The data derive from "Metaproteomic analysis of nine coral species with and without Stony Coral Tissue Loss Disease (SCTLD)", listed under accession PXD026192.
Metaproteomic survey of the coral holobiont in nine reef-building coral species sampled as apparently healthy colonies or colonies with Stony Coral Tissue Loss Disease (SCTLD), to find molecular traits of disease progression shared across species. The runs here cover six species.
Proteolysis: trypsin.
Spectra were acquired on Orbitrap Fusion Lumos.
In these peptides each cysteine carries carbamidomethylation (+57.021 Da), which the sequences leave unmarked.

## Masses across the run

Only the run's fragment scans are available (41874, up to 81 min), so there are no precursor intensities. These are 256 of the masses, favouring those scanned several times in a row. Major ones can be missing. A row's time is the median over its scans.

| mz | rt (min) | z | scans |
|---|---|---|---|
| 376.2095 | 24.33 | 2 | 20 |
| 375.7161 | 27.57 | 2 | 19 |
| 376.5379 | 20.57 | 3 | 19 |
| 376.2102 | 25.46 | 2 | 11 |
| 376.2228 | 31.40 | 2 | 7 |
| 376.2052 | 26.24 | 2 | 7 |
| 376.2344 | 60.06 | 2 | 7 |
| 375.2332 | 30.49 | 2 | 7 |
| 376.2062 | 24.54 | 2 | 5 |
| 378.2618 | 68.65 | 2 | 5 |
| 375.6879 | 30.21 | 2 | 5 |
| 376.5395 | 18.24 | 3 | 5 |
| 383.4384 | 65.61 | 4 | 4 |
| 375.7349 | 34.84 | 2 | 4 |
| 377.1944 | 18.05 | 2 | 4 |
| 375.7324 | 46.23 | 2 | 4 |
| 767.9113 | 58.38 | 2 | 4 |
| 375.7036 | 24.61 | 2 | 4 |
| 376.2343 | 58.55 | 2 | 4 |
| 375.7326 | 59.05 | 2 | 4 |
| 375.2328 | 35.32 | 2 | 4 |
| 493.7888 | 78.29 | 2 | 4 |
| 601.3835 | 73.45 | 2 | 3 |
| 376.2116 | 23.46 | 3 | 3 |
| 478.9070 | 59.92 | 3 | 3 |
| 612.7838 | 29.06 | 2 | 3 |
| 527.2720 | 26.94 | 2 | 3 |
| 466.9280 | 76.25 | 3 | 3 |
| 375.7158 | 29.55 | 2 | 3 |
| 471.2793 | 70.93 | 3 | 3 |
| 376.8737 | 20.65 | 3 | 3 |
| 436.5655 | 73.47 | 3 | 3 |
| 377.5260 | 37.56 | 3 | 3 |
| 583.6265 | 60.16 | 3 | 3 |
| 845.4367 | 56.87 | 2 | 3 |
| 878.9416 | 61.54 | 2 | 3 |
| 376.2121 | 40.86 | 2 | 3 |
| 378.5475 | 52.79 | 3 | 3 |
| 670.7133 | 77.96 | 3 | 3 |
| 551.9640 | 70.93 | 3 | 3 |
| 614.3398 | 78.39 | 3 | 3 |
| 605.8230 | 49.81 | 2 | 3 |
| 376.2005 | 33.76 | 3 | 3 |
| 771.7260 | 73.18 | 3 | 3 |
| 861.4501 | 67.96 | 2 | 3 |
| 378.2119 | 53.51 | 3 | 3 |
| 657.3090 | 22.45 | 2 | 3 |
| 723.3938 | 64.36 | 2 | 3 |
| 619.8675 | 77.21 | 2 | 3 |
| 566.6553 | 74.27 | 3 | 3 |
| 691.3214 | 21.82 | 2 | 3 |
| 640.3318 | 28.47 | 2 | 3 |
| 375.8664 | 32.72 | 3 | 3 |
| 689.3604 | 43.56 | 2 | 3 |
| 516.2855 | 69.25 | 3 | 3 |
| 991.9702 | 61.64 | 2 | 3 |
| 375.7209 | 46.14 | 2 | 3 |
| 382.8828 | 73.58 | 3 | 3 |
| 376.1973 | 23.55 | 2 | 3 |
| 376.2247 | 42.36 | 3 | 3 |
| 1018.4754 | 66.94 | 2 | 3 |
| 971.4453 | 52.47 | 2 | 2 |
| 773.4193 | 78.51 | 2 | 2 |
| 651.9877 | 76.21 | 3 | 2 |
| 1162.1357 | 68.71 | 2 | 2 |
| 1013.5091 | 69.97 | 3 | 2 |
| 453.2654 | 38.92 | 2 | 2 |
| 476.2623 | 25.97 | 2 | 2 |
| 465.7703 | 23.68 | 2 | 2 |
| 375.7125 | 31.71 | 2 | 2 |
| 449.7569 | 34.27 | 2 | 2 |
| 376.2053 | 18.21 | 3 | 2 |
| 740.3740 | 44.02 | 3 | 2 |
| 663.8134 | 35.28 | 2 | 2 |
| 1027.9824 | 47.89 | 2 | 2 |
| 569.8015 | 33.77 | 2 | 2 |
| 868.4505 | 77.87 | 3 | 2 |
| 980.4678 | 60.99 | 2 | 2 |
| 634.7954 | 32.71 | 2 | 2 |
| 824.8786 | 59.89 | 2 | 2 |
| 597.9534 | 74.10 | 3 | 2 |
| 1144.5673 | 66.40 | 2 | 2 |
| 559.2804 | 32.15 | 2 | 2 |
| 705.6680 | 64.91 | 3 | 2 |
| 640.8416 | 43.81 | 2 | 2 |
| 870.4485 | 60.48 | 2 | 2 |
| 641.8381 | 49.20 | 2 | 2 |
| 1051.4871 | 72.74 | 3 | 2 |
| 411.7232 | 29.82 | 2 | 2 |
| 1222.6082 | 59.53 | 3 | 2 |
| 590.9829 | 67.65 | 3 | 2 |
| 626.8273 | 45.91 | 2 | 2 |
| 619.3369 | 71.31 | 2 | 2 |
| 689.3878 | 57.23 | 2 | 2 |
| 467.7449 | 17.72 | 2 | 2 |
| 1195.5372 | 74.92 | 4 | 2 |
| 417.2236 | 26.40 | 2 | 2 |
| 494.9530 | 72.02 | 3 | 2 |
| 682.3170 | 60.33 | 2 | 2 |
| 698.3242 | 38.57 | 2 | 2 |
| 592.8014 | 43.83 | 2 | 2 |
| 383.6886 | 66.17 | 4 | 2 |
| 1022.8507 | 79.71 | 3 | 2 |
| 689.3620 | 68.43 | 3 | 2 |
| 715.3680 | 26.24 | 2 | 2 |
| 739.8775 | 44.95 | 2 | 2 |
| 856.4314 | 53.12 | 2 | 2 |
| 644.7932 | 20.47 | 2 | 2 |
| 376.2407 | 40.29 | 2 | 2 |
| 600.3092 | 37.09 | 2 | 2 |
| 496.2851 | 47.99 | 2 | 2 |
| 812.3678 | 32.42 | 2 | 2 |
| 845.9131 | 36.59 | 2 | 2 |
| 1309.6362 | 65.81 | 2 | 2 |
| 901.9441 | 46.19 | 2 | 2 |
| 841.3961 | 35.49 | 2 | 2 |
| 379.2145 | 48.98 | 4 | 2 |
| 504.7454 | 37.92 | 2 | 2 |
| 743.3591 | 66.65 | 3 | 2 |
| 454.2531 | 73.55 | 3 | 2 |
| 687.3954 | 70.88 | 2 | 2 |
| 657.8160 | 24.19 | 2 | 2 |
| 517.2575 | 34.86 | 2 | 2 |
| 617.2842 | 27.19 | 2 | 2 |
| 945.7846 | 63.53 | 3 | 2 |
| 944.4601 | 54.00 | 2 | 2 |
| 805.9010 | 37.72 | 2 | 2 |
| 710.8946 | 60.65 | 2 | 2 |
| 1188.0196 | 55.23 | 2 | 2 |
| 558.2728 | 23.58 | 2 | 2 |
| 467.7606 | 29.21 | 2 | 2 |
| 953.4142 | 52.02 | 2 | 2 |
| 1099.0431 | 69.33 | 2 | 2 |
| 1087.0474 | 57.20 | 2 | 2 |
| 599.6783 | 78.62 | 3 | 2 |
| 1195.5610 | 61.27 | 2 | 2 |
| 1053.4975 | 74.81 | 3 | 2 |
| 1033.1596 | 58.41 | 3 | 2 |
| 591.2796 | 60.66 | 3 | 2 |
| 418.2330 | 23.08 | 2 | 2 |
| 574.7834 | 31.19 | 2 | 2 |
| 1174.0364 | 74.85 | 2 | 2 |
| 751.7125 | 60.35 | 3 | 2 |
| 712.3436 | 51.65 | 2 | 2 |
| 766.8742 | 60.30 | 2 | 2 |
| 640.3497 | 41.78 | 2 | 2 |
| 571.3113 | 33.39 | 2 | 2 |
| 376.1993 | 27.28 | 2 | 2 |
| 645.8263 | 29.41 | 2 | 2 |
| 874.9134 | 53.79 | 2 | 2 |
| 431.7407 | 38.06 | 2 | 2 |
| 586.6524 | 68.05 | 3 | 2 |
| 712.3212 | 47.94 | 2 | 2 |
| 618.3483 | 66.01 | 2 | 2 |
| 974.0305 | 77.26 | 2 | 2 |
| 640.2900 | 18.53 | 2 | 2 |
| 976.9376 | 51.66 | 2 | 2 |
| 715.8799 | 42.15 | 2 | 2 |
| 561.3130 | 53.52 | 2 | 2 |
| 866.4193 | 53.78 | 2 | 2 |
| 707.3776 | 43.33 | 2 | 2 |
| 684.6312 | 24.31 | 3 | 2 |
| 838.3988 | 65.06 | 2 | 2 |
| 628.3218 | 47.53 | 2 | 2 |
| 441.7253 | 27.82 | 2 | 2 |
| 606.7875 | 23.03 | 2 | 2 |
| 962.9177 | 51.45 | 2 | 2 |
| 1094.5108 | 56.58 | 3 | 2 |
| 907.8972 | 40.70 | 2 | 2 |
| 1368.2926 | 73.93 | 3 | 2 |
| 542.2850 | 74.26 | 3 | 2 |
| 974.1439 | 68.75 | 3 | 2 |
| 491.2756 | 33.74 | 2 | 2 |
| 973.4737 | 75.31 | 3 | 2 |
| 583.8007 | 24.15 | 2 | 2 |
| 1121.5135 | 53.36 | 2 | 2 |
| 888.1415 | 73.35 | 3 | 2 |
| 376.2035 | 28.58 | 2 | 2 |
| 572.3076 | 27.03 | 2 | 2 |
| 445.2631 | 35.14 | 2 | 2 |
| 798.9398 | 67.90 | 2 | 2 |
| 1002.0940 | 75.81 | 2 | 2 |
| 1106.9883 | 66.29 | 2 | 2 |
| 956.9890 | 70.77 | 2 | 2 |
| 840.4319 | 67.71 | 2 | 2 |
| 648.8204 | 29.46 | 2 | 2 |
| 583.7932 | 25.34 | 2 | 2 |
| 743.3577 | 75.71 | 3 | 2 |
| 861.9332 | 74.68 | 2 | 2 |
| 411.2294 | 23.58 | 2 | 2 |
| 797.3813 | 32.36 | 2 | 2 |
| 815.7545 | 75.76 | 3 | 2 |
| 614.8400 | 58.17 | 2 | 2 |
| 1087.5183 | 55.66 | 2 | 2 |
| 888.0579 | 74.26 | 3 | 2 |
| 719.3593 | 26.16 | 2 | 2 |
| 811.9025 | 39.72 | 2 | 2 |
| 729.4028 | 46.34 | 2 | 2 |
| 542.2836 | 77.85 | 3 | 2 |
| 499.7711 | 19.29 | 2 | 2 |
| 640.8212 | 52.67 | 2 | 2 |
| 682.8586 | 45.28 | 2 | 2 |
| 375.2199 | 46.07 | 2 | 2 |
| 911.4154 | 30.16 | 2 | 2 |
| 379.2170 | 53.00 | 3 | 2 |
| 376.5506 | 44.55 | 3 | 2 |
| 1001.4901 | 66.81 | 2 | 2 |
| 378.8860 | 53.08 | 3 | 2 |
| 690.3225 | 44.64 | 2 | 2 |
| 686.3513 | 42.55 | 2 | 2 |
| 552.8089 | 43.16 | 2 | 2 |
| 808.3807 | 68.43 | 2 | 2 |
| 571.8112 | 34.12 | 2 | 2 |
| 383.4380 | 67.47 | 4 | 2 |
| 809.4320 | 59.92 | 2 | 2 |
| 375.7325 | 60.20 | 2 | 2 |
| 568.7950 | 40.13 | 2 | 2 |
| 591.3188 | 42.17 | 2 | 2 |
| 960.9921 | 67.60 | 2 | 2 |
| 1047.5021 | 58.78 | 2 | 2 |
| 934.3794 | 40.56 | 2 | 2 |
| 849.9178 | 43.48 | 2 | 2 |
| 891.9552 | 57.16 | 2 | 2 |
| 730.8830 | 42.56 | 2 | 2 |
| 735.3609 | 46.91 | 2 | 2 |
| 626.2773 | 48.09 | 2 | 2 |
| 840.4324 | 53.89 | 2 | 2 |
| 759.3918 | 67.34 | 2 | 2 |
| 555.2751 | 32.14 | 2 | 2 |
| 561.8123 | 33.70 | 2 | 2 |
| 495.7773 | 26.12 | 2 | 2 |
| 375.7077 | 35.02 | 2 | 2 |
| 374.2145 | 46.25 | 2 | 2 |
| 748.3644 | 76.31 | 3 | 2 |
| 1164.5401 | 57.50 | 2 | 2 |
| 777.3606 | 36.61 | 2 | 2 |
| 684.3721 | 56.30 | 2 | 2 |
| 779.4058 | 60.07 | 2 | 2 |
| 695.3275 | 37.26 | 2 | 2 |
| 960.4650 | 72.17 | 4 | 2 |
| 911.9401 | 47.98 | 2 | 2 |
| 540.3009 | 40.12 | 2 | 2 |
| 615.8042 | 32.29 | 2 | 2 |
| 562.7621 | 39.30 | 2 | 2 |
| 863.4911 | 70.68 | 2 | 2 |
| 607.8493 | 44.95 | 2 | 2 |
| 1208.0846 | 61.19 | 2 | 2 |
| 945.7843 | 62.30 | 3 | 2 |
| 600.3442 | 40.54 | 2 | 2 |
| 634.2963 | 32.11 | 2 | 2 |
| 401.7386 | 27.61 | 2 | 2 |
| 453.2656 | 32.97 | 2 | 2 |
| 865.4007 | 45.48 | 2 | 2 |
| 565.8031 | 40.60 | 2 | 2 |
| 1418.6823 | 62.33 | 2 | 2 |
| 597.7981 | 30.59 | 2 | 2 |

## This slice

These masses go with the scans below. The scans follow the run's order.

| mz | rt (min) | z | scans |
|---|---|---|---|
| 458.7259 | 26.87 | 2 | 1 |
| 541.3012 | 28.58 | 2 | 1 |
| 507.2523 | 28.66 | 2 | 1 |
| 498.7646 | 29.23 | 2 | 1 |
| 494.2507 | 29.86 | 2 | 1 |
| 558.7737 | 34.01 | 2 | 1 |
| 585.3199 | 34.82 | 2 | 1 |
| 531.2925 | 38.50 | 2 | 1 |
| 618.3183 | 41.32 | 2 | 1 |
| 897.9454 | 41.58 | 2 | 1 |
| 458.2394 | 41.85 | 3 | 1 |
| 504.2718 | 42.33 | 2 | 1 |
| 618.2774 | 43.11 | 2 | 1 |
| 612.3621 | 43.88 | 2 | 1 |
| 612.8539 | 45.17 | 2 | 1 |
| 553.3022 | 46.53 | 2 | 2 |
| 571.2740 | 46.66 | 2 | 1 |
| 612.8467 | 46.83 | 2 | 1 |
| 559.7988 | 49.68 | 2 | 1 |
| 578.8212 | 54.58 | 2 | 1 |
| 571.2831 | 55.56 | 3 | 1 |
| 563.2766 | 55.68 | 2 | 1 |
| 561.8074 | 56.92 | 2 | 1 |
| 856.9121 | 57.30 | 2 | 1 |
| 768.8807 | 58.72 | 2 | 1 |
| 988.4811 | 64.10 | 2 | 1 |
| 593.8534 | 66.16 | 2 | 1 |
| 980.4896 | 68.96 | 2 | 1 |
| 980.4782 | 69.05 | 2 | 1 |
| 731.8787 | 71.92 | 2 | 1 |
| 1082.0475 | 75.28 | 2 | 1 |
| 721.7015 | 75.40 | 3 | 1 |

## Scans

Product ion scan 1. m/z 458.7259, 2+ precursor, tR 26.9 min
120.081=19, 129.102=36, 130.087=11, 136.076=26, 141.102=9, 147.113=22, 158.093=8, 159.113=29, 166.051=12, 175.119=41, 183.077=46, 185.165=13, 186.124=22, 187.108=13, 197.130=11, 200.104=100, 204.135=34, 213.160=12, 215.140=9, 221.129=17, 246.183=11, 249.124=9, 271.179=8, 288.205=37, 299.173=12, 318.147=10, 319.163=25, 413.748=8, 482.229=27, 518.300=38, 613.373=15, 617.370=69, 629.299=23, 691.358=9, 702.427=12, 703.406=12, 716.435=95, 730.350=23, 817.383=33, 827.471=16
Identified fragments: 147.113 is y1 +K, 204.135 is y2 +G, 319.163 is y3 +D, 482.229 is y4 +Y, 629.299 is y5 +F, 730.350 is y6 +T, 817.383 is y7 +S, 187.108 is b2 +VS, 129.102 is y1-H2O, 130.087 is y1-NH3, 186.124 is y2-H2O, 159.113 is a2, 120.081 is F immonium, 136.076 is Y immonium
Best hit: VSTFYDGK
Estimated probability: 0.99

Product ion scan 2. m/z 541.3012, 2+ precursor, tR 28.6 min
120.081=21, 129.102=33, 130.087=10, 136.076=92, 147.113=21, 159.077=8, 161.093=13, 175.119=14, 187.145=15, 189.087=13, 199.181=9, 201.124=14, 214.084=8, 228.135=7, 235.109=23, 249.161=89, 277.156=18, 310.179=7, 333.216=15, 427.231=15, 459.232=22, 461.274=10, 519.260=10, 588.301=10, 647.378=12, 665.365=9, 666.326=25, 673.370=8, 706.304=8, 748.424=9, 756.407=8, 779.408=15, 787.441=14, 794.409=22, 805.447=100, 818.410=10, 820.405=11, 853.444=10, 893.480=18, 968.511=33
Identified fragments: 147.113 is y1 +K, 333.216 is y3 +SV, 461.274 is y4 +Q, 647.378 is y6 +SV, 748.424 is y7 +T, 805.447 is y8 +G, 968.511 is y9 +Y, 277.156 is b2 +LY, 129.102 is y1-H2O, 130.087 is y1-NH3, 787.441 is y8-H2O, 818.410 is b8-H2O, 249.161 is a2, 159.077 is int. GT, 161.093 is int. TS-CO, 189.087 is int. TS, 228.135 is int. VQ, 136.076 is Y immonium
Best hit: LYGTSVQSVK
Estimated probability: 0.99

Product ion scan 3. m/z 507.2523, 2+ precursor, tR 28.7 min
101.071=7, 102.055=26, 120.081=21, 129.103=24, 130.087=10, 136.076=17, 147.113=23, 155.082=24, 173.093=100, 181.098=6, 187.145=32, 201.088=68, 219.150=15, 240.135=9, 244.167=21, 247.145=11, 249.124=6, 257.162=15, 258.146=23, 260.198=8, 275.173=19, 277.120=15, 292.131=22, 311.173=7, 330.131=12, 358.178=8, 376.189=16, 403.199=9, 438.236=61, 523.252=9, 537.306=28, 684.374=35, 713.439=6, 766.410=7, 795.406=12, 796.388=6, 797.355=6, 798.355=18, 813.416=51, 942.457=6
Identified fragments: 147.113 is y1 +K, 275.173 is y2 +Q, 438.236 is y3 +Y, 537.306 is y4 +V, 684.374 is y5 +F, 813.416 is y6 +E, 942.457 is y7 +E, 201.088 is b2 +AE, 330.131 is b3 +E, 129.103 is y1-H2O, 130.087 is y1-NH3, 257.162 is y2-H2O, 258.146 is y2-NH3, 795.406 is y6-H2O, 796.388 is y6-NH3, 173.093 is a2, 219.150 is int. FV-CO, 247.145 is int. FV, 249.124 is int. EF-CO, 277.120 is int. EF, 292.131 is int. YQ, 358.178 is int. EFV-H2O, 376.189 is int. EFV, 101.071 is Q immonium, 102.055 is E immonium, 120.081 is F immonium, 136.076 is Y immonium
Best hit: AEEFVYQK
Estimated probability: 0.99

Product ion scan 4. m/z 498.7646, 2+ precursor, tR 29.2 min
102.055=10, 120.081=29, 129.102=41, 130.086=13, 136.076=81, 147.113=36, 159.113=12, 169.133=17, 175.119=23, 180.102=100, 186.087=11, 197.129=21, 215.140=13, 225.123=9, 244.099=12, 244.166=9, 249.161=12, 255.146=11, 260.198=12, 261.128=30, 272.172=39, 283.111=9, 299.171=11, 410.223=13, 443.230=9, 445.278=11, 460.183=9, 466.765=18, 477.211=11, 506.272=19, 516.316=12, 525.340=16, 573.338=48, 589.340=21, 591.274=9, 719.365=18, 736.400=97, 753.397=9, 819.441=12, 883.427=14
Identified fragments: 147.113 is y1 +K, 260.198 is y2 +L, 445.278 is y4 +GQ, 516.316 is y5 +A, 573.338 is y6 +G, 736.400 is y7 +Y, 261.128 is b2 +LM(ox), 129.102 is y1-H2O, 130.086 is y1-NH3, 819.441 is y8-CH4SO, 197.129 is b2-CH4SO, 466.765 is precursor-CH4SO++, 186.087 is int. GQ, 299.171 is int. GQL, 136.076 is Y immonium
Best hit: LM(ox)YGAGQLK
Estimated probability: 0.99

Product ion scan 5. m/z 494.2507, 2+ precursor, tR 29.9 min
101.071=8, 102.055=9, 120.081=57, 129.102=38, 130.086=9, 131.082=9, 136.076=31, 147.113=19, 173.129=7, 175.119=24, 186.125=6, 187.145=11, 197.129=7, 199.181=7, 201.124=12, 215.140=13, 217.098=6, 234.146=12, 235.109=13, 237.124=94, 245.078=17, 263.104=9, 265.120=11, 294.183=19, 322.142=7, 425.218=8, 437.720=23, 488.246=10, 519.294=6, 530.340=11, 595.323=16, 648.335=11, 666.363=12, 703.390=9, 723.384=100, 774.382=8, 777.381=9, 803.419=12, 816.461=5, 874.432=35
Identified fragments: 175.119 is y1 +R, 425.218 is y3 +YS, 595.323 is y5 +GL, 666.363 is y6 +A, 723.384 is y7 +G, 265.120 is b2 +TY, 322.142 is b3 +G, 237.124 is a2, 136.076 is Y immonium
Best hit: TYGAGLYSR
Estimated probability: 0.99
Another precursor seems to contribute: FDELTPEESKER [z=3] - 263.104 is b2, 519.294 is y4, 648.335 is y5, 777.381 is y6, 874.432 is y7

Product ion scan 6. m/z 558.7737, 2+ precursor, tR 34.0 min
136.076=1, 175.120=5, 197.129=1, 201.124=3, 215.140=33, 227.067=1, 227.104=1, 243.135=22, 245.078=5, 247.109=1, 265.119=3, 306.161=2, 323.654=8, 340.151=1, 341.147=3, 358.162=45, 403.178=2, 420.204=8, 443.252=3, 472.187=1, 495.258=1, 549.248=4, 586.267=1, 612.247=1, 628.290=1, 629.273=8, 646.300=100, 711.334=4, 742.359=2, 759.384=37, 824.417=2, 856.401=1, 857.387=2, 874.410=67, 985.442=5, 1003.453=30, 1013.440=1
Identified fragments: 175.120 is y1 +R, 306.161 is y2 +M, 420.204 is y3 +N, 549.248 is y4 +E, 646.300 is y5 +P, 323.654 is y5++, 759.384 is y6 +L, 874.410 is y7 +D, 1003.453 is y8 +E, 243.135 is b2 +LE, 358.162 is b3 +D, 403.178 is y3-NH3, 628.290 is y5-H2O, 629.273 is y5-NH3, 742.359 is y6-NH3, 856.401 is y7-H2O, 857.387 is y7-NH3, 985.442 is y8-H2O, 340.151 is b3-H2O, 215.140 is a2, 227.067 is int. ED-H2O, 227.104 is int. PE, 245.078 is int. ED, 341.147 is int. PEN, 472.187 is int. PENM
Best hit: LEDLPENMR
Estimated probability: 0.99

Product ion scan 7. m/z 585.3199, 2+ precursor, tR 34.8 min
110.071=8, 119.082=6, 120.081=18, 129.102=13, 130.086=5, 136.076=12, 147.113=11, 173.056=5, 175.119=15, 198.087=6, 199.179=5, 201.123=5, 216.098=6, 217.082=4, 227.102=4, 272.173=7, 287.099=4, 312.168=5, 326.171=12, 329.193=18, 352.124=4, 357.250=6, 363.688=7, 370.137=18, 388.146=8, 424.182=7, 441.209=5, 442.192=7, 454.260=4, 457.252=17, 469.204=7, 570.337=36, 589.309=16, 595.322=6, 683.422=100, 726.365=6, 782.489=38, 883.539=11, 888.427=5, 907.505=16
Identified fragments: 175.119 is y1 +R, 272.173 is y2 +P, 329.193 is y3 +G, 457.252 is y4 +Q, 570.337 is y5 +L, 683.422 is y6 +L, 782.489 is y7 +V, 883.539 is y8 +T, 173.056 is b2 +GN(deam), 287.099 is b3 +N, 388.146 is b4 +T, 312.168 is y3-NH3, 370.137 is b4-H2O, 469.204 is b5-H2O, 198.087 is int. NT-H2O, 201.123 is int. TV, 216.098 is int. NT
Best hit: GN(deam)NTVLLQGPR
Estimated probability: 0.98

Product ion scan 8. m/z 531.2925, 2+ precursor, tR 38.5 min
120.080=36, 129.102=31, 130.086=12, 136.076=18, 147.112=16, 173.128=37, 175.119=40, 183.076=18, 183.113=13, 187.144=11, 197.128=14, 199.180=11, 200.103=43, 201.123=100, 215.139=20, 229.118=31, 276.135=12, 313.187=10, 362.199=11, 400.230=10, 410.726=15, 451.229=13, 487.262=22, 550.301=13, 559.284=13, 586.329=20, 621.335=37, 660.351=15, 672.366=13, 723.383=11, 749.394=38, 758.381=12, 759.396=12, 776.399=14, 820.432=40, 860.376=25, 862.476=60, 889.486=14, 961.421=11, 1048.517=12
Identified fragments: 175.119 is y1 +R, 451.229 is y3 +FE, 550.301 is y4 +V, 621.335 is y5 +A, 749.394 is y6 +Q, 862.476 is y7 +L, 200.103 is b2 +AQ, 313.187 is b3 +L, 487.262 is y8-NH3++, 183.076 is b2-NH3, 120.080 is F immonium
Best hit: AQLQAVFER
Estimated probability: 0.99

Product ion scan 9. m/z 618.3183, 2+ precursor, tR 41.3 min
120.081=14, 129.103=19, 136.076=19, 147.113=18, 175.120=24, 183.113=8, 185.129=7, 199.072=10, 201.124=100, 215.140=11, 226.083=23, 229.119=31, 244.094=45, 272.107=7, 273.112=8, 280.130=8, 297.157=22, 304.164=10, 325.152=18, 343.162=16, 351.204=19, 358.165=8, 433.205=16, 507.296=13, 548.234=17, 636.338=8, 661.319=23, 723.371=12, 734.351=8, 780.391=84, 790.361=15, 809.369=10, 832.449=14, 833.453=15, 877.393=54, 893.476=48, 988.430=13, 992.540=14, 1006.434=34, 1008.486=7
Identified fragments: 147.113 is y1 +K, 351.204 is y3 +GF, 723.371 is y7, 780.391 is y8 +G, 893.476 is y9 +L, 992.540 is y10 +V, 244.094 is b2 +EN, 343.162 is b3 +V, 129.103 is y1-H2O, 226.083 is b2-H2O, 325.152 is b3-H2O, 120.081 is F immonium
Best hit: ENVLGEVGSGFK
Estimated probability: 0.99

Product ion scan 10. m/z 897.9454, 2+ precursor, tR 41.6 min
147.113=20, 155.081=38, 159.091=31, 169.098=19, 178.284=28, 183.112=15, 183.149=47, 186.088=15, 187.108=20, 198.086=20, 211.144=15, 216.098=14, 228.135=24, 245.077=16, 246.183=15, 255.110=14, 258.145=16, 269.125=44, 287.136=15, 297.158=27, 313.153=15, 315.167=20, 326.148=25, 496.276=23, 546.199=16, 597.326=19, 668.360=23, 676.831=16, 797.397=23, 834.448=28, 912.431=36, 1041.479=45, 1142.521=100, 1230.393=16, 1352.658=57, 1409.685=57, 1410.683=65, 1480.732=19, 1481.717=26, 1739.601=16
Identified fragments: 147.113 is y1 +K, 246.183 is y2 +V, 496.276 is y4 +SY, 597.326 is y5 +T, 668.360 is y6 +A, 797.397 is y7 +E, 912.431 is y8 +D, 1041.479 is y9 +E, 1142.521 is y10 +T, 1352.658 is y12 +PI, 676.831 is y12++, 1409.685 is y13 +G, 1480.732 is y14 +A, 228.135 is b3 +GAV, 315.167 is b4 +S, 297.158 is b4-H2O, 155.081 is int. GP, 169.098 is int. VS-H2O, 183.149 is int. PI-CO, 187.108 is int. VS, 198.086 is int. SAG-H2O, 211.144 is int. PI, 216.098 is int. SAG, 245.077 is int. ED, 258.145 is int. AVS, 313.153 is int. SAGP, 1410.683 is y13 isotope
Best hit: GAVSAGPITEDEATSYVK
Estimated probability: 0.99

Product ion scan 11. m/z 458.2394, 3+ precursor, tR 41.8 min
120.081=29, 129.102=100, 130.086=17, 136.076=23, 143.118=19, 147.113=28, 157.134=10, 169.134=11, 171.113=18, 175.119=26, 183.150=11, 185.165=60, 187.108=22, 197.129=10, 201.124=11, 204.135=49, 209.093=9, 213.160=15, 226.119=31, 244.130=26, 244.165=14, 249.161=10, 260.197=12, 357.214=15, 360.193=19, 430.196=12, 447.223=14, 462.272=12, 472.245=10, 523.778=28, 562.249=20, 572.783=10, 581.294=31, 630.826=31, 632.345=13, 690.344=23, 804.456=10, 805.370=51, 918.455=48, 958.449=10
Identified fragments: 147.113 is y1 +K, 244.165 is y2 +P, 171.113 is y3++ +P, 201.124 is b2 +LS, 918.455 is b9, 129.102 is y1-H2O, 130.086 is y1-NH3
Best hit: LSSKGSTQENPPK
Estimated probability: 0.50
Runners-up: KEGCSEILNPPK at M+1 (0.15)
Another sequence also explains some of the peaks.

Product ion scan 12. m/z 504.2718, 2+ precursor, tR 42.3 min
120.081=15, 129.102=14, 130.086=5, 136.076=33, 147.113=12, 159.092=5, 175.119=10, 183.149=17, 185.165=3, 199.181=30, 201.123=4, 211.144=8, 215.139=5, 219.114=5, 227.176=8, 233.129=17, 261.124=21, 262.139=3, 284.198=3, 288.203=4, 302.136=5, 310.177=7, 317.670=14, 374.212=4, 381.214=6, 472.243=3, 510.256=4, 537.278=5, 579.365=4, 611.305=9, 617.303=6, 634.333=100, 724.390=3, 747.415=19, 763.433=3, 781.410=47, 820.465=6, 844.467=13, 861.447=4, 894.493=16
Identified fragments: 175.119 is y1 +R, 537.278 is y4 +FNT, 634.333 is y5 +P, 317.670 is y5++, 747.415 is y6 +I, 844.467 is y7 +P, 261.124 is b2 +YP, 374.212 is b3 +I, 617.303 is y5-NH3, 233.129 is a2, 183.149 is int. PI-CO, 211.144 is int. PI, 120.081 is F immonium, 136.076 is Y immonium
Best hit: YPIPFNTR
Estimated probability: 0.99

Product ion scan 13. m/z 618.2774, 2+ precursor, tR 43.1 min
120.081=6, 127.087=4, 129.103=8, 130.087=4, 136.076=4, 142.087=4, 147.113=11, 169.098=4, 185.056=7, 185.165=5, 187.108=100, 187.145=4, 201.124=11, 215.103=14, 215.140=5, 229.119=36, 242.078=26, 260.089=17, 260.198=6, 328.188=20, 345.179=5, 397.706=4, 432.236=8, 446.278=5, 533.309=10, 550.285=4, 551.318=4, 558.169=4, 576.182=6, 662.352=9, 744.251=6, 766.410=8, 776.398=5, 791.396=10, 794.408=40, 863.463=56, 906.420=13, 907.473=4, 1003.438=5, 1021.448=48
Identified fragments: 147.113 is y1 +K, 260.198 is y2 +I, 446.278 is y3 +W, 533.309 is y4 +S, 662.352 is y5 +E, 791.396 is y6 +E, 906.420 is y7 +D, 1021.448 is y8 +D, 215.103 is b2 +DV, 129.103 is y1-H2O, 130.087 is y1-NH3, 1003.438 is y8-H2O, 187.108 is a2
Best hit: DVDDEESWIK
Estimated probability: 0.99
Another precursor seems to contribute: DSGLPSQGLSFK [z=2] - 260.089 is b3, 551.318 is y5, 766.410 is y7, 863.463 is y8

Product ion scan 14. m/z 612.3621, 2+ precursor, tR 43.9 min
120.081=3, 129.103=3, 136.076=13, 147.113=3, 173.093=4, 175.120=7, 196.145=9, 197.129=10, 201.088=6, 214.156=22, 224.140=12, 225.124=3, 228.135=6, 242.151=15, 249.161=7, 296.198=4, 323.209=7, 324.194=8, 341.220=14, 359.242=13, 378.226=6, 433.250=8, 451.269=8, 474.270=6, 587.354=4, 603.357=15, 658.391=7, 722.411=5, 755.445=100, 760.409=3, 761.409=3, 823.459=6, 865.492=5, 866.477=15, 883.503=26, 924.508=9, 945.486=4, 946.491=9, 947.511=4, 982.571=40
Identified fragments: 175.120 is y1 +R, 359.242 is y3 +LA, 474.270 is y4 +D, 587.354 is y5 +I, 658.391 is y6 +A, 755.445 is y7 +P, 378.226 is y7++, 883.503 is y8 +Q, 982.571 is y9 +V, 242.151 is b2 +QL, 341.220 is b3 +V, 866.477 is y8-NH3, 433.250 is y8-H2O++, 224.140 is b2-H2O, 225.124 is b2-NH3, 323.209 is b3-H2O, 324.194 is b3-NH3, 451.269 is b4-H2O, 214.156 is a2, 603.357 is precursor-H2O++, 228.135 is int. VQ
Best hit: QLVQPAIDLAR
Estimated probability: 0.99

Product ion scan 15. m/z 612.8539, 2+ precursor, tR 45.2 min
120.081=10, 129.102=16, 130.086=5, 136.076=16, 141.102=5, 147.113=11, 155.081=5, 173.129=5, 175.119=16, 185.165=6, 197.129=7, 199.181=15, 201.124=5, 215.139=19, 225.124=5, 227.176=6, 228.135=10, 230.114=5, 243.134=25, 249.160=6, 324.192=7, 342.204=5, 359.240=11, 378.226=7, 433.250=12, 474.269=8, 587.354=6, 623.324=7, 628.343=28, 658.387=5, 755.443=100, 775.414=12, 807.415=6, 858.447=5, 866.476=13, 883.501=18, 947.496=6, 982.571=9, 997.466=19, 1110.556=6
Against scan 14, this peptide measures about 0.98 Da heavier. The peaks in common include that scan's y3, y4, y5, y6, y7, y7++, y8 and y9. Shifted by that mass: that scan's b2 to 243.134, b3 to 342.204.
Identified fragments: 175.119 is y1 +R, 359.240 is y3 +LA, 474.269 is y4 +D, 587.354 is y5 +I, 658.387 is y6 +A, 755.443 is y7 +P, 378.226 is y7++, 883.501 is y8 +Q, 982.571 is y9 +V, 243.134 is b2 +Q(deam)L, 342.204 is b3 +V, 866.476 is b8, 433.250 is y8-H2O++, 225.124 is b2-H2O, 324.192 is b3-H2O, 215.139 is a2, 228.135 is int. VQ
Best hit: Q(deam)LVQPAIDLAR
Estimated probability: 0.98

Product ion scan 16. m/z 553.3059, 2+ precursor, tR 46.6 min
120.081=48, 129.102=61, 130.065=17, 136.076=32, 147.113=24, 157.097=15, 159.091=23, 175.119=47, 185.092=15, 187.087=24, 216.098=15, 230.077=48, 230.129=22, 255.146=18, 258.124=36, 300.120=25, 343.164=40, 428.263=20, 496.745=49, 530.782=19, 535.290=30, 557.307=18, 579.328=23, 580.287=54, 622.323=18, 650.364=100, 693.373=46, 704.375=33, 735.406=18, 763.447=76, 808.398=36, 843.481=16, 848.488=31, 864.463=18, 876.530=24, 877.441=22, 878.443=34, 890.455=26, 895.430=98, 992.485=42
Identified fragments: 175.119 is y1 +R, 579.328 is y4 +YIQ, 650.364 is y5 +A, 763.447 is y6 +L, 876.530 is y7 +L, 230.077 is b2 +ND, 343.164 is b3 +L, 136.076 is Y immonium
Best hit: NDLLAYIQR
Estimated probability: 0.99

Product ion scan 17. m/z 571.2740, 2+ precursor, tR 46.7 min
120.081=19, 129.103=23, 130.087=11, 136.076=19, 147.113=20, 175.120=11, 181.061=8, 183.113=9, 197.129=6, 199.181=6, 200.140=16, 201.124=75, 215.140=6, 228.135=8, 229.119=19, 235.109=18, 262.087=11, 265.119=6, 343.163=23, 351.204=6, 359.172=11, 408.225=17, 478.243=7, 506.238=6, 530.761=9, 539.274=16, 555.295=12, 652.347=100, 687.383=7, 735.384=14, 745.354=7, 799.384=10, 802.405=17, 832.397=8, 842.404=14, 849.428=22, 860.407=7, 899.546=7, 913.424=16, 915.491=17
Identified fragments: 147.113 is y1 +K, 351.204 is y3 +GF, 408.225 is y4 +G, 555.295 is y5 +F, 652.347 is y6 +P, 799.384 is y7 +M(ox), 913.424 is y8 +N, 229.119 is b2 +DL, 343.163 is b3 +N, 129.103 is y1-H2O, 130.087 is y1-NH3, 735.384 is y7-CH4SO, 849.428 is y8-CH4SO, 201.124 is a2, 539.274 is precursor-CH4SO++, 200.140 is int. LN-CO, 228.135 is int. LN, 262.087 is int. NM(ox), 359.172 is int. PFGG, 506.238 is int. PFGGF, 120.081 is F immonium
Best hit: DLNM(ox)PFGGFK
Estimated probability: 0.99

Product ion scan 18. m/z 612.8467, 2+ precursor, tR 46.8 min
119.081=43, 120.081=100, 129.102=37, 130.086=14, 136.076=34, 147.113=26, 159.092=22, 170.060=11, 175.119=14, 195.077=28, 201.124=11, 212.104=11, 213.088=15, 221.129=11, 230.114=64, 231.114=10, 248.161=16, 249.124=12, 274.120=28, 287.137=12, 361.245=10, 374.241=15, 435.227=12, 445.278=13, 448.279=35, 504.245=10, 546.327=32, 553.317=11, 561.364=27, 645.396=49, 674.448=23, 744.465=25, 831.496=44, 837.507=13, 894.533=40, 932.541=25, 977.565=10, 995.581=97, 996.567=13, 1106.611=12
Identified fragments: 147.113 is y1 +K, 248.161 is y2 +T, 361.245 is y3 +L, 448.279 is y4 +S, 561.364 is y5 +L, 674.448 is y6 +L, 837.507 is y7 +Y, 894.533 is y8 +G, 995.581 is y9 +T, 230.114 is b2 +TQ, 129.102 is y1-H2O, 130.086 is y1-NH3, 977.565 is y9-H2O, 1106.611 is y10-NH3, 553.317 is y10-H2O++, 212.104 is b2-H2O, 213.088 is b2-NH3, 201.124 is int. LS, 287.137 is int. QTG, 435.227 is int. TGYL, 136.076 is Y immonium
Best hit: TQTGYLLSLTK
Estimated probability: 0.99

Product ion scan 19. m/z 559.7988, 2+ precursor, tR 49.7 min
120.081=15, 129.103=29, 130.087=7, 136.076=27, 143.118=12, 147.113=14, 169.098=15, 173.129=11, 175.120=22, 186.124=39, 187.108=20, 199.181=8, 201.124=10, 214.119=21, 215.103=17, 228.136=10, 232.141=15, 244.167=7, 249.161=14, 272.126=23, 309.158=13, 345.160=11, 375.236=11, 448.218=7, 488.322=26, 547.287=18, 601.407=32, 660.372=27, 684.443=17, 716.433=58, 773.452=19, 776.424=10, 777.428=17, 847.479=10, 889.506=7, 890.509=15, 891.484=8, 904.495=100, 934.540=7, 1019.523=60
Identified fragments: no ion series assigned
Best hit: unidentified

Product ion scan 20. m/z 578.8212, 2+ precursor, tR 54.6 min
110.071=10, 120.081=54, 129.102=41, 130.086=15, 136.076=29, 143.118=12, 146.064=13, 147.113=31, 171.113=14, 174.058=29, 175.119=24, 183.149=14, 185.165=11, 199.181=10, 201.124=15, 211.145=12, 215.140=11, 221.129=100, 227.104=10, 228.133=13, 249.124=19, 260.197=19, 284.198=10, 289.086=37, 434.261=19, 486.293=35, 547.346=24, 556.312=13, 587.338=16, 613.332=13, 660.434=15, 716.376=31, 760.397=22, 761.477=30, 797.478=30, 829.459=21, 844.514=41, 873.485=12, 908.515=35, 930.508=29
Identified fragments: 147.113 is y1 +K, 260.197 is y2 +L, 434.261 is y4 +SS, 547.346 is y5 +L, 660.434 is y6 +I, 761.477 is y7 +T, 908.515 is y8 +M(ox), 249.124 is b2 +TF, 129.102 is y1-H2O, 130.086 is y1-NH3, 844.514 is y8-CH4SO, 221.129 is a2, 120.081 is F immonium
Best hit: TFM(ox)TILSSLK
Estimated probability: 0.99

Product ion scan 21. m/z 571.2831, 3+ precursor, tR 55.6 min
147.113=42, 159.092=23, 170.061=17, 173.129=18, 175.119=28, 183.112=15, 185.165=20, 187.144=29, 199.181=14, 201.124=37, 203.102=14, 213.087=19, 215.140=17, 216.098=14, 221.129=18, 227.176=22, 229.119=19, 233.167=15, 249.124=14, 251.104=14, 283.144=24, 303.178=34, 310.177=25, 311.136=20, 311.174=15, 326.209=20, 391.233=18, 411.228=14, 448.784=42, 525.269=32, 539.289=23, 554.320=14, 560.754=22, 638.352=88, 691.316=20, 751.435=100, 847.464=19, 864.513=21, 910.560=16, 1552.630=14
Identified fragments: 147.113 is y1 +K, 310.177 is y2 +Y, 411.228 is y3 +T, 525.269 is y4 +N, 638.352 is y5 +L, 751.435 is y6 +I, 864.513 is y7 +I, 311.136 is b2 +FY, 283.144 is a2
Best hit: FYDGDSYIILNTYK
Estimated probability: 0.99

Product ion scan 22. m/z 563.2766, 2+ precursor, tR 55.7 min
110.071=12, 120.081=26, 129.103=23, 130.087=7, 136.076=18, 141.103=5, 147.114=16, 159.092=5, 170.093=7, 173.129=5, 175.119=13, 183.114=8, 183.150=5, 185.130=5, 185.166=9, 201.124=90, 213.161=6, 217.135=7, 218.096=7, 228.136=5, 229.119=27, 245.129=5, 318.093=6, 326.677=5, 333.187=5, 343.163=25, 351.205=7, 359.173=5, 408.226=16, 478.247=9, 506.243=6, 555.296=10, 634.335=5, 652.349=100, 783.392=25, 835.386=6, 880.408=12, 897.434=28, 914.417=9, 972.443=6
Compared with scan 17, the neutral mass is about 15.99 Da lighter. The peaks in common include that scan's b2, b3, y1, y3, y4, y5 and y6. Moved by the same mass: scan 17's y7 to 783.392, y8 to 897.434.
Identified fragments: 147.114 is y1 +K, 351.205 is y3 +GF, 408.226 is y4 +G, 555.296 is y5 +F, 652.349 is y6 +P, 326.677 is y6++, 783.392 is y7 +M, 897.434 is y8 +N, 229.119 is b2 +DL, 343.163 is b3 +N, 129.103 is y1-H2O, 130.087 is y1-NH3, 880.408 is y8-NH3, 201.124 is a2, 217.135 is int. PF-CO, 228.136 is int. LN, 245.129 is int. PF, 359.173 is int. PFGG, 506.243 is int. PFGGF, 120.081 is F immonium
Best hit: DLNMPFGGFK
Estimated probability: 0.99

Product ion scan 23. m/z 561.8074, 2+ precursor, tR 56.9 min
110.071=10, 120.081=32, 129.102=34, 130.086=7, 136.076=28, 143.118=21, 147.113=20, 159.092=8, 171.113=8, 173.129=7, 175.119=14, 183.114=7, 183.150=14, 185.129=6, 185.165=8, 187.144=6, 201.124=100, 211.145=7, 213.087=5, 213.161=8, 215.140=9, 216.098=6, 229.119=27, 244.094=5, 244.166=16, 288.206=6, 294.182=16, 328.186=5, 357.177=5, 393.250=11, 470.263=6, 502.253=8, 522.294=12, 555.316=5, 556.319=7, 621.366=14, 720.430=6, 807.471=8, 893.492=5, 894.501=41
Identified fragments: 147.113 is y1 +K, 294.182 is y2 +F, 393.250 is y3 +V, 522.294 is y4 +E, 621.366 is y5 +V, 720.430 is y6 +V, 807.471 is y7 +S, 894.501 is y8 +S, 229.119 is b2 +DI, 502.253 is b5 +SSV, 129.102 is y1-H2O, 130.086 is y1-NH3, 201.124 is a2, 328.186 is int. VVE, 120.081 is F immonium
Best hit: DISSVVEVFK
Estimated probability: 0.99

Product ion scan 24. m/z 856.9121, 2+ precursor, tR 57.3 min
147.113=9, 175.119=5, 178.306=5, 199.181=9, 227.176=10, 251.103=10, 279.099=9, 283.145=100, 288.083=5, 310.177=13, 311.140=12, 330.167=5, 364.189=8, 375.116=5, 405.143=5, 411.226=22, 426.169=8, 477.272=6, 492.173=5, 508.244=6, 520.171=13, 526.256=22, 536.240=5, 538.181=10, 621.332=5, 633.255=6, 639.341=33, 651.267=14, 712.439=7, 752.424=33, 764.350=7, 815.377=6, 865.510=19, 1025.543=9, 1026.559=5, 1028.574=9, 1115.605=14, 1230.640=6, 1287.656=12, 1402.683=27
Against scan 21, this peptide measures about 0.98 Da heavier. Shared peaks include that scan's b2, y1, y2 and y3. Moved by the same mass: scan 21's y4 to 526.256, y5 to 639.341, y6 to 752.424, y7 to 865.510.
Identified fragments: 147.113 is y1 +K, 310.177 is y2 +Y, 411.226 is y3 +T, 526.256 is y4 +N(deam), 639.341 is y5 +L, 752.424 is y6 +I, 865.510 is y7 +I, 1028.574 is y8 +Y, 1115.605 is y9 +S, 1230.640 is y10 +D, 1287.656 is y11 +G, 1402.683 is y12 +D, 311.140 is b2 +FY, 426.169 is b3 +D, 508.244 is y4-H2O, 621.332 is y5-H2O, 283.145 is a2, 199.181 is int. II-CO, 227.176 is int. II, 251.103 is int. SY, 279.099 is int. YD, 288.083 is int. DGD, 330.167 is int. LN(deam)T, 364.189 is int. SYI, 375.116 is int. DGDS, 477.272 is int. SYII
Best hit: FYDGDSYIILN(deam)TYK
Estimated probability: 0.99

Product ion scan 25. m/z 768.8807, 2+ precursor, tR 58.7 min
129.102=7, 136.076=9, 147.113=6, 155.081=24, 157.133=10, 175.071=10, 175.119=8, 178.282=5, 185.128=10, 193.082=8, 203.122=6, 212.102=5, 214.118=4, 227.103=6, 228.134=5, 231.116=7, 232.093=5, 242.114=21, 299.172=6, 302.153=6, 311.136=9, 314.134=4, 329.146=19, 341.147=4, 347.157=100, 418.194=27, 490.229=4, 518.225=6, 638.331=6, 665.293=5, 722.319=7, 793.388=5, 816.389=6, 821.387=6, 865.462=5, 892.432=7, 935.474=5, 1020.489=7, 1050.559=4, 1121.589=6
Identified fragments: 193.082 is y2 +SS, 347.157 is y4 +PG, 418.194 is y5 +A, 185.128 is b2 +AI, 299.172 is b3 +N, 816.389 is b8, 1020.489 is b10 +FG, 175.071 is y2-H2O, 232.093 is y3-H2O, 329.146 is y4-H2O, 157.133 is a2, 155.081 is int. PG, 212.102 is int. NP, 227.103 is int. PE, 228.134 is int. IN, 242.114 is int. PGS, 314.134 is int. PES, 341.147 is int. NPE, 518.225 is int. PESGF, 665.293 is int. PESGFF
Best hit: AINPESGFFGVAPGSS
Estimated probability: 0.90

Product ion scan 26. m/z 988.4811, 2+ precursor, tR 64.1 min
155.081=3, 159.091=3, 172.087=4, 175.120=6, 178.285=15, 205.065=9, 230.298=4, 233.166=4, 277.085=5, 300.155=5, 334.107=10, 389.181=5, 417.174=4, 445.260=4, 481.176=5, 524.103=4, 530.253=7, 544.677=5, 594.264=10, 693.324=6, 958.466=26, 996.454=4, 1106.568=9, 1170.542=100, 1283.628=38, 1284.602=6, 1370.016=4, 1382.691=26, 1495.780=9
Identified fragments: no ion series assigned
Best hit: no reliable match

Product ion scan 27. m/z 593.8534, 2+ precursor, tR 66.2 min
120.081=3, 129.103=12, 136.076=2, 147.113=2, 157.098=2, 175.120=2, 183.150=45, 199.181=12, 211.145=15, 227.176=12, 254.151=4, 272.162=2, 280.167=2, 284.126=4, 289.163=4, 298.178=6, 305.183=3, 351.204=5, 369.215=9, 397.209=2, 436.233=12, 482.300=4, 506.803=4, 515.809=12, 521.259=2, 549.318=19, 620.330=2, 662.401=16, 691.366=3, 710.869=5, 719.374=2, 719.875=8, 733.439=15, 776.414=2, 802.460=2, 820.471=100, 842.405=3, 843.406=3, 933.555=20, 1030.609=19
Identified fragments: 175.120 is y1 +R, 289.163 is y3 +GG, 436.233 is y4 +F, 549.318 is y5 +L, 662.401 is y6 +I, 733.439 is y7 +A, 820.471 is y8 +S, 933.555 is y9 +I, 1030.609 is y10 +P, 515.809 is y10++, 157.098 is b2 +GV, 254.151 is b3 +P, 802.460 is y8-H2O, 506.803 is y10-H2O++, 129.103 is a2, 183.150 is int. PI-CO, 199.181 is int. IL-CO, 211.145 is int. PI, 227.176 is int. IL, 272.162 is int. ISA, 280.167 is int. PIS-H2O, 298.178 is int. PIS, 369.215 is int. PISA, 482.300 is int. PISAI, 120.081 is F immonium
Best hit: GVPISAILFGGR
Estimated probability: 0.99

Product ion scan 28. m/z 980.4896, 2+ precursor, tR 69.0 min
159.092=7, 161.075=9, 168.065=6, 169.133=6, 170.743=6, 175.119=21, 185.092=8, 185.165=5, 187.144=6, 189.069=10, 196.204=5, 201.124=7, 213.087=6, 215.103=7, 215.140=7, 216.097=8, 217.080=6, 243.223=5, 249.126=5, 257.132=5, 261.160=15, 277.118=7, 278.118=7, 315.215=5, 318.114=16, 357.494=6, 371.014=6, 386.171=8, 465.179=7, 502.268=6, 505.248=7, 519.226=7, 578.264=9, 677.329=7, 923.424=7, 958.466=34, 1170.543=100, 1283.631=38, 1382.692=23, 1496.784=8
Identified fragments: no ion series assigned
Best hit: no reliable match

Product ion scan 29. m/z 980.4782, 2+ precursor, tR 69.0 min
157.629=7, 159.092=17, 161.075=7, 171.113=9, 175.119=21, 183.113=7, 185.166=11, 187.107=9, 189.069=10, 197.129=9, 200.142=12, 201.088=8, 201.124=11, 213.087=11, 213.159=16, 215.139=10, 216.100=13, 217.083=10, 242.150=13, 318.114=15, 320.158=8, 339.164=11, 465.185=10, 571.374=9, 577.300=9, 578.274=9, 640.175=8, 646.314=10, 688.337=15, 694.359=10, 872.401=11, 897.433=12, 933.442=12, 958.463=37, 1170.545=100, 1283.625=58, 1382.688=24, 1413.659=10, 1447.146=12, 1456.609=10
Identified fragments: no ion series assigned
Best hit: no confident match

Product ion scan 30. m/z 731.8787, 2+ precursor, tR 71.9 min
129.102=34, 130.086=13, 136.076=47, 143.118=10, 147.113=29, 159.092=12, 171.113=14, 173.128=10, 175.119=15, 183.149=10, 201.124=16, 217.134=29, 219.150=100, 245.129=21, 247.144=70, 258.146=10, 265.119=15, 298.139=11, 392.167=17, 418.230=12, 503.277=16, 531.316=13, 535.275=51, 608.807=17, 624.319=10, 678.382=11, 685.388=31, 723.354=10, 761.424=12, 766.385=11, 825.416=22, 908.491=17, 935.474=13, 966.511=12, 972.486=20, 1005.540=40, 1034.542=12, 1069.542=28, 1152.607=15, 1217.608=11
Identified fragments: 147.113 is y1 +K, 418.230 is y4 +AAE, 531.316 is y5 +L, 678.382 is y6 +F, 825.416 is y7 +M(ox), 972.486 is y8 +F, 1069.542 is y9 +P, 535.275 is y9++, 608.807 is y10++ +F, 247.144 is b2 +FV, 129.102 is y1-H2O, 130.086 is y1-NH3, 258.146 is y2-H2O, 761.424 is y7-CH4SO, 908.491 is y8-CH4SO, 1005.540 is y9-CH4SO, 503.277 is y9-CH4SO++, 1152.607 is y10-CH4SO, 219.150 is a2, 217.134 is int. FP-CO, 245.129 is int. FP, 723.354 is int. PFM(ox)FLA
Best hit: FVFPFM(ox)FLAAEK
Estimated probability: 0.99

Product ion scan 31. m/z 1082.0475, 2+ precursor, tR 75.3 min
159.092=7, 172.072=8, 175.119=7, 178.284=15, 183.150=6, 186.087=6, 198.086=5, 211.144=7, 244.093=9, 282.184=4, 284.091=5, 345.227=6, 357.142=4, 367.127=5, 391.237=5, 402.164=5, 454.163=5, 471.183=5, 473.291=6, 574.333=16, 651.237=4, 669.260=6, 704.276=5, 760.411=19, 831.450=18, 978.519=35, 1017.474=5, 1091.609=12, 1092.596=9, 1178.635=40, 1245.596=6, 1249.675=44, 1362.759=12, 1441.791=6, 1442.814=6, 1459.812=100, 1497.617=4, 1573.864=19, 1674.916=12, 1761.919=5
Identified fragments: 175.119 is y1 +R, 345.227 is y3 +GL, 473.291 is y4 +Q, 574.333 is y5 +T, 760.411 is y6 +W, 831.450 is y7 +A, 978.519 is y8 +F, 1091.609 is y9 +I, 1178.635 is y10 +S, 1249.675 is y11 +A, 1362.759 is y12 +I, 1459.812 is y13 +P, 1573.864 is y14 +N, 1674.916 is y15 +T, 1761.919 is y16 +S, 172.072 is b2 +GN, 402.164 is b4 +ET, 1441.791 is y13-H2O, 284.091 is b3-NH3, 471.183 is b5-H2O, 183.150 is int. PI-CO, 186.087 is int. QG, 211.144 is int. PI, 244.093 is int. NE, 282.184 is int. PIA, 159.092 is W immonium
Best hit: GNETSTNPIASIFAWTQGLR
Estimated probability: 0.99

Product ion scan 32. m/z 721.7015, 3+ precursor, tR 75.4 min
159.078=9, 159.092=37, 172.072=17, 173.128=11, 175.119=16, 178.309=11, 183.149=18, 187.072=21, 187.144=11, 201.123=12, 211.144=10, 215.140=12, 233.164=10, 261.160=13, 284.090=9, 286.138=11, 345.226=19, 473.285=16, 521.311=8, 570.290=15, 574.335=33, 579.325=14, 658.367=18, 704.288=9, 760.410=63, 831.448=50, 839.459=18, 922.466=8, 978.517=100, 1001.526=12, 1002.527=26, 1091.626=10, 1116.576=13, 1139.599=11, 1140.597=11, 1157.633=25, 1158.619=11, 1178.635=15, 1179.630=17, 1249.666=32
The same neutral mass as scan 31, at another charge and at about the same time. The peaks in common include scan 31's y3, y4, y5, y6, y7, y8, y10 and y11.
Identified fragments: 175.119 is y1 +R, 345.226 is y3 +GL, 473.285 is y4 +Q, 574.335 is y5 +T, 760.410 is y6 +W, 831.448 is y7 +A, 978.517 is y8 +F, 1178.635 is y10 +SI, 1249.666 is y11 +A, 172.072 is b2 +GN, 704.288 is b7, 284.090 is b3-NH3, 159.078 is int. AS, 173.128 is int. SI-CO, 183.149 is int. PI-CO, 201.123 is int. SI, 211.144 is int. PI, 233.164 is int. IF-CO, 261.160 is int. IF, 159.092 is W immonium, 1179.630 is y10 isotope
Best hit: GNETSTNPIASIFAWTQGLR
Estimated probability: 0.99

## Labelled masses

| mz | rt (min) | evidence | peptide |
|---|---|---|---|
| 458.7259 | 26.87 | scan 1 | VSTFYDGK |
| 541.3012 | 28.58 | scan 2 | LYGTSVQSVK |
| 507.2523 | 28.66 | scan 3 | AEEFVYQK |
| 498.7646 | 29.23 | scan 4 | LM(ox)YGAGQLK |
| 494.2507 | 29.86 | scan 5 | TYGAGLYSR |
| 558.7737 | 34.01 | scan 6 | LEDLPENMR |
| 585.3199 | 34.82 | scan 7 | GN(deam)NTVLLQGPR |
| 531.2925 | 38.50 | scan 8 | AQLQAVFER |
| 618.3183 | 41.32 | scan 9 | ENVLGEVGSGFK |
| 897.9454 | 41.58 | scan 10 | GAVSAGPITEDEATSYVK |
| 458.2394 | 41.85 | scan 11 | LSSKGSTQENPPK (uncertain) |
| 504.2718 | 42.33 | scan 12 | YPIPFNTR |
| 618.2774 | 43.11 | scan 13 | DVDDEESWIK |
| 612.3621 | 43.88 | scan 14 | QLVQPAIDLAR |
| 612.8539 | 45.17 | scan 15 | Q(deam)LVQPAIDLAR |
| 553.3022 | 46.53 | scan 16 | NDLLAYIQR |
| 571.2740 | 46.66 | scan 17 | DLNM(ox)PFGGFK |
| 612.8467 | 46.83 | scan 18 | TQTGYLLSLTK |
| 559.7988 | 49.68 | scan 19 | unknown |
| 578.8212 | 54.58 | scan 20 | TFM(ox)TILSSLK |
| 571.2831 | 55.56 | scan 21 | FYDGDSYIILNTYK |
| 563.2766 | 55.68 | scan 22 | DLNMPFGGFK |
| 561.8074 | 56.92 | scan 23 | DISSVVEVFK |
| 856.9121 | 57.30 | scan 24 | FYDGDSYIILN(deam)TYK |
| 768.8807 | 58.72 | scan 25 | AINPESGFFGVAPGSS |
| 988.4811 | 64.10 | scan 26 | unknown |
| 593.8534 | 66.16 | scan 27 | GVPISAILFGGR |
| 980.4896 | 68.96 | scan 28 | unknown |
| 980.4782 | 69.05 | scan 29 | unknown |
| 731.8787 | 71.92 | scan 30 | FVFPFM(ox)FLAAEK |
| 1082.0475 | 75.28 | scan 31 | GNETSTNPIASIFAWTQGLR |
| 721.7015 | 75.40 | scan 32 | GNETSTNPIASIFAWTQGLR |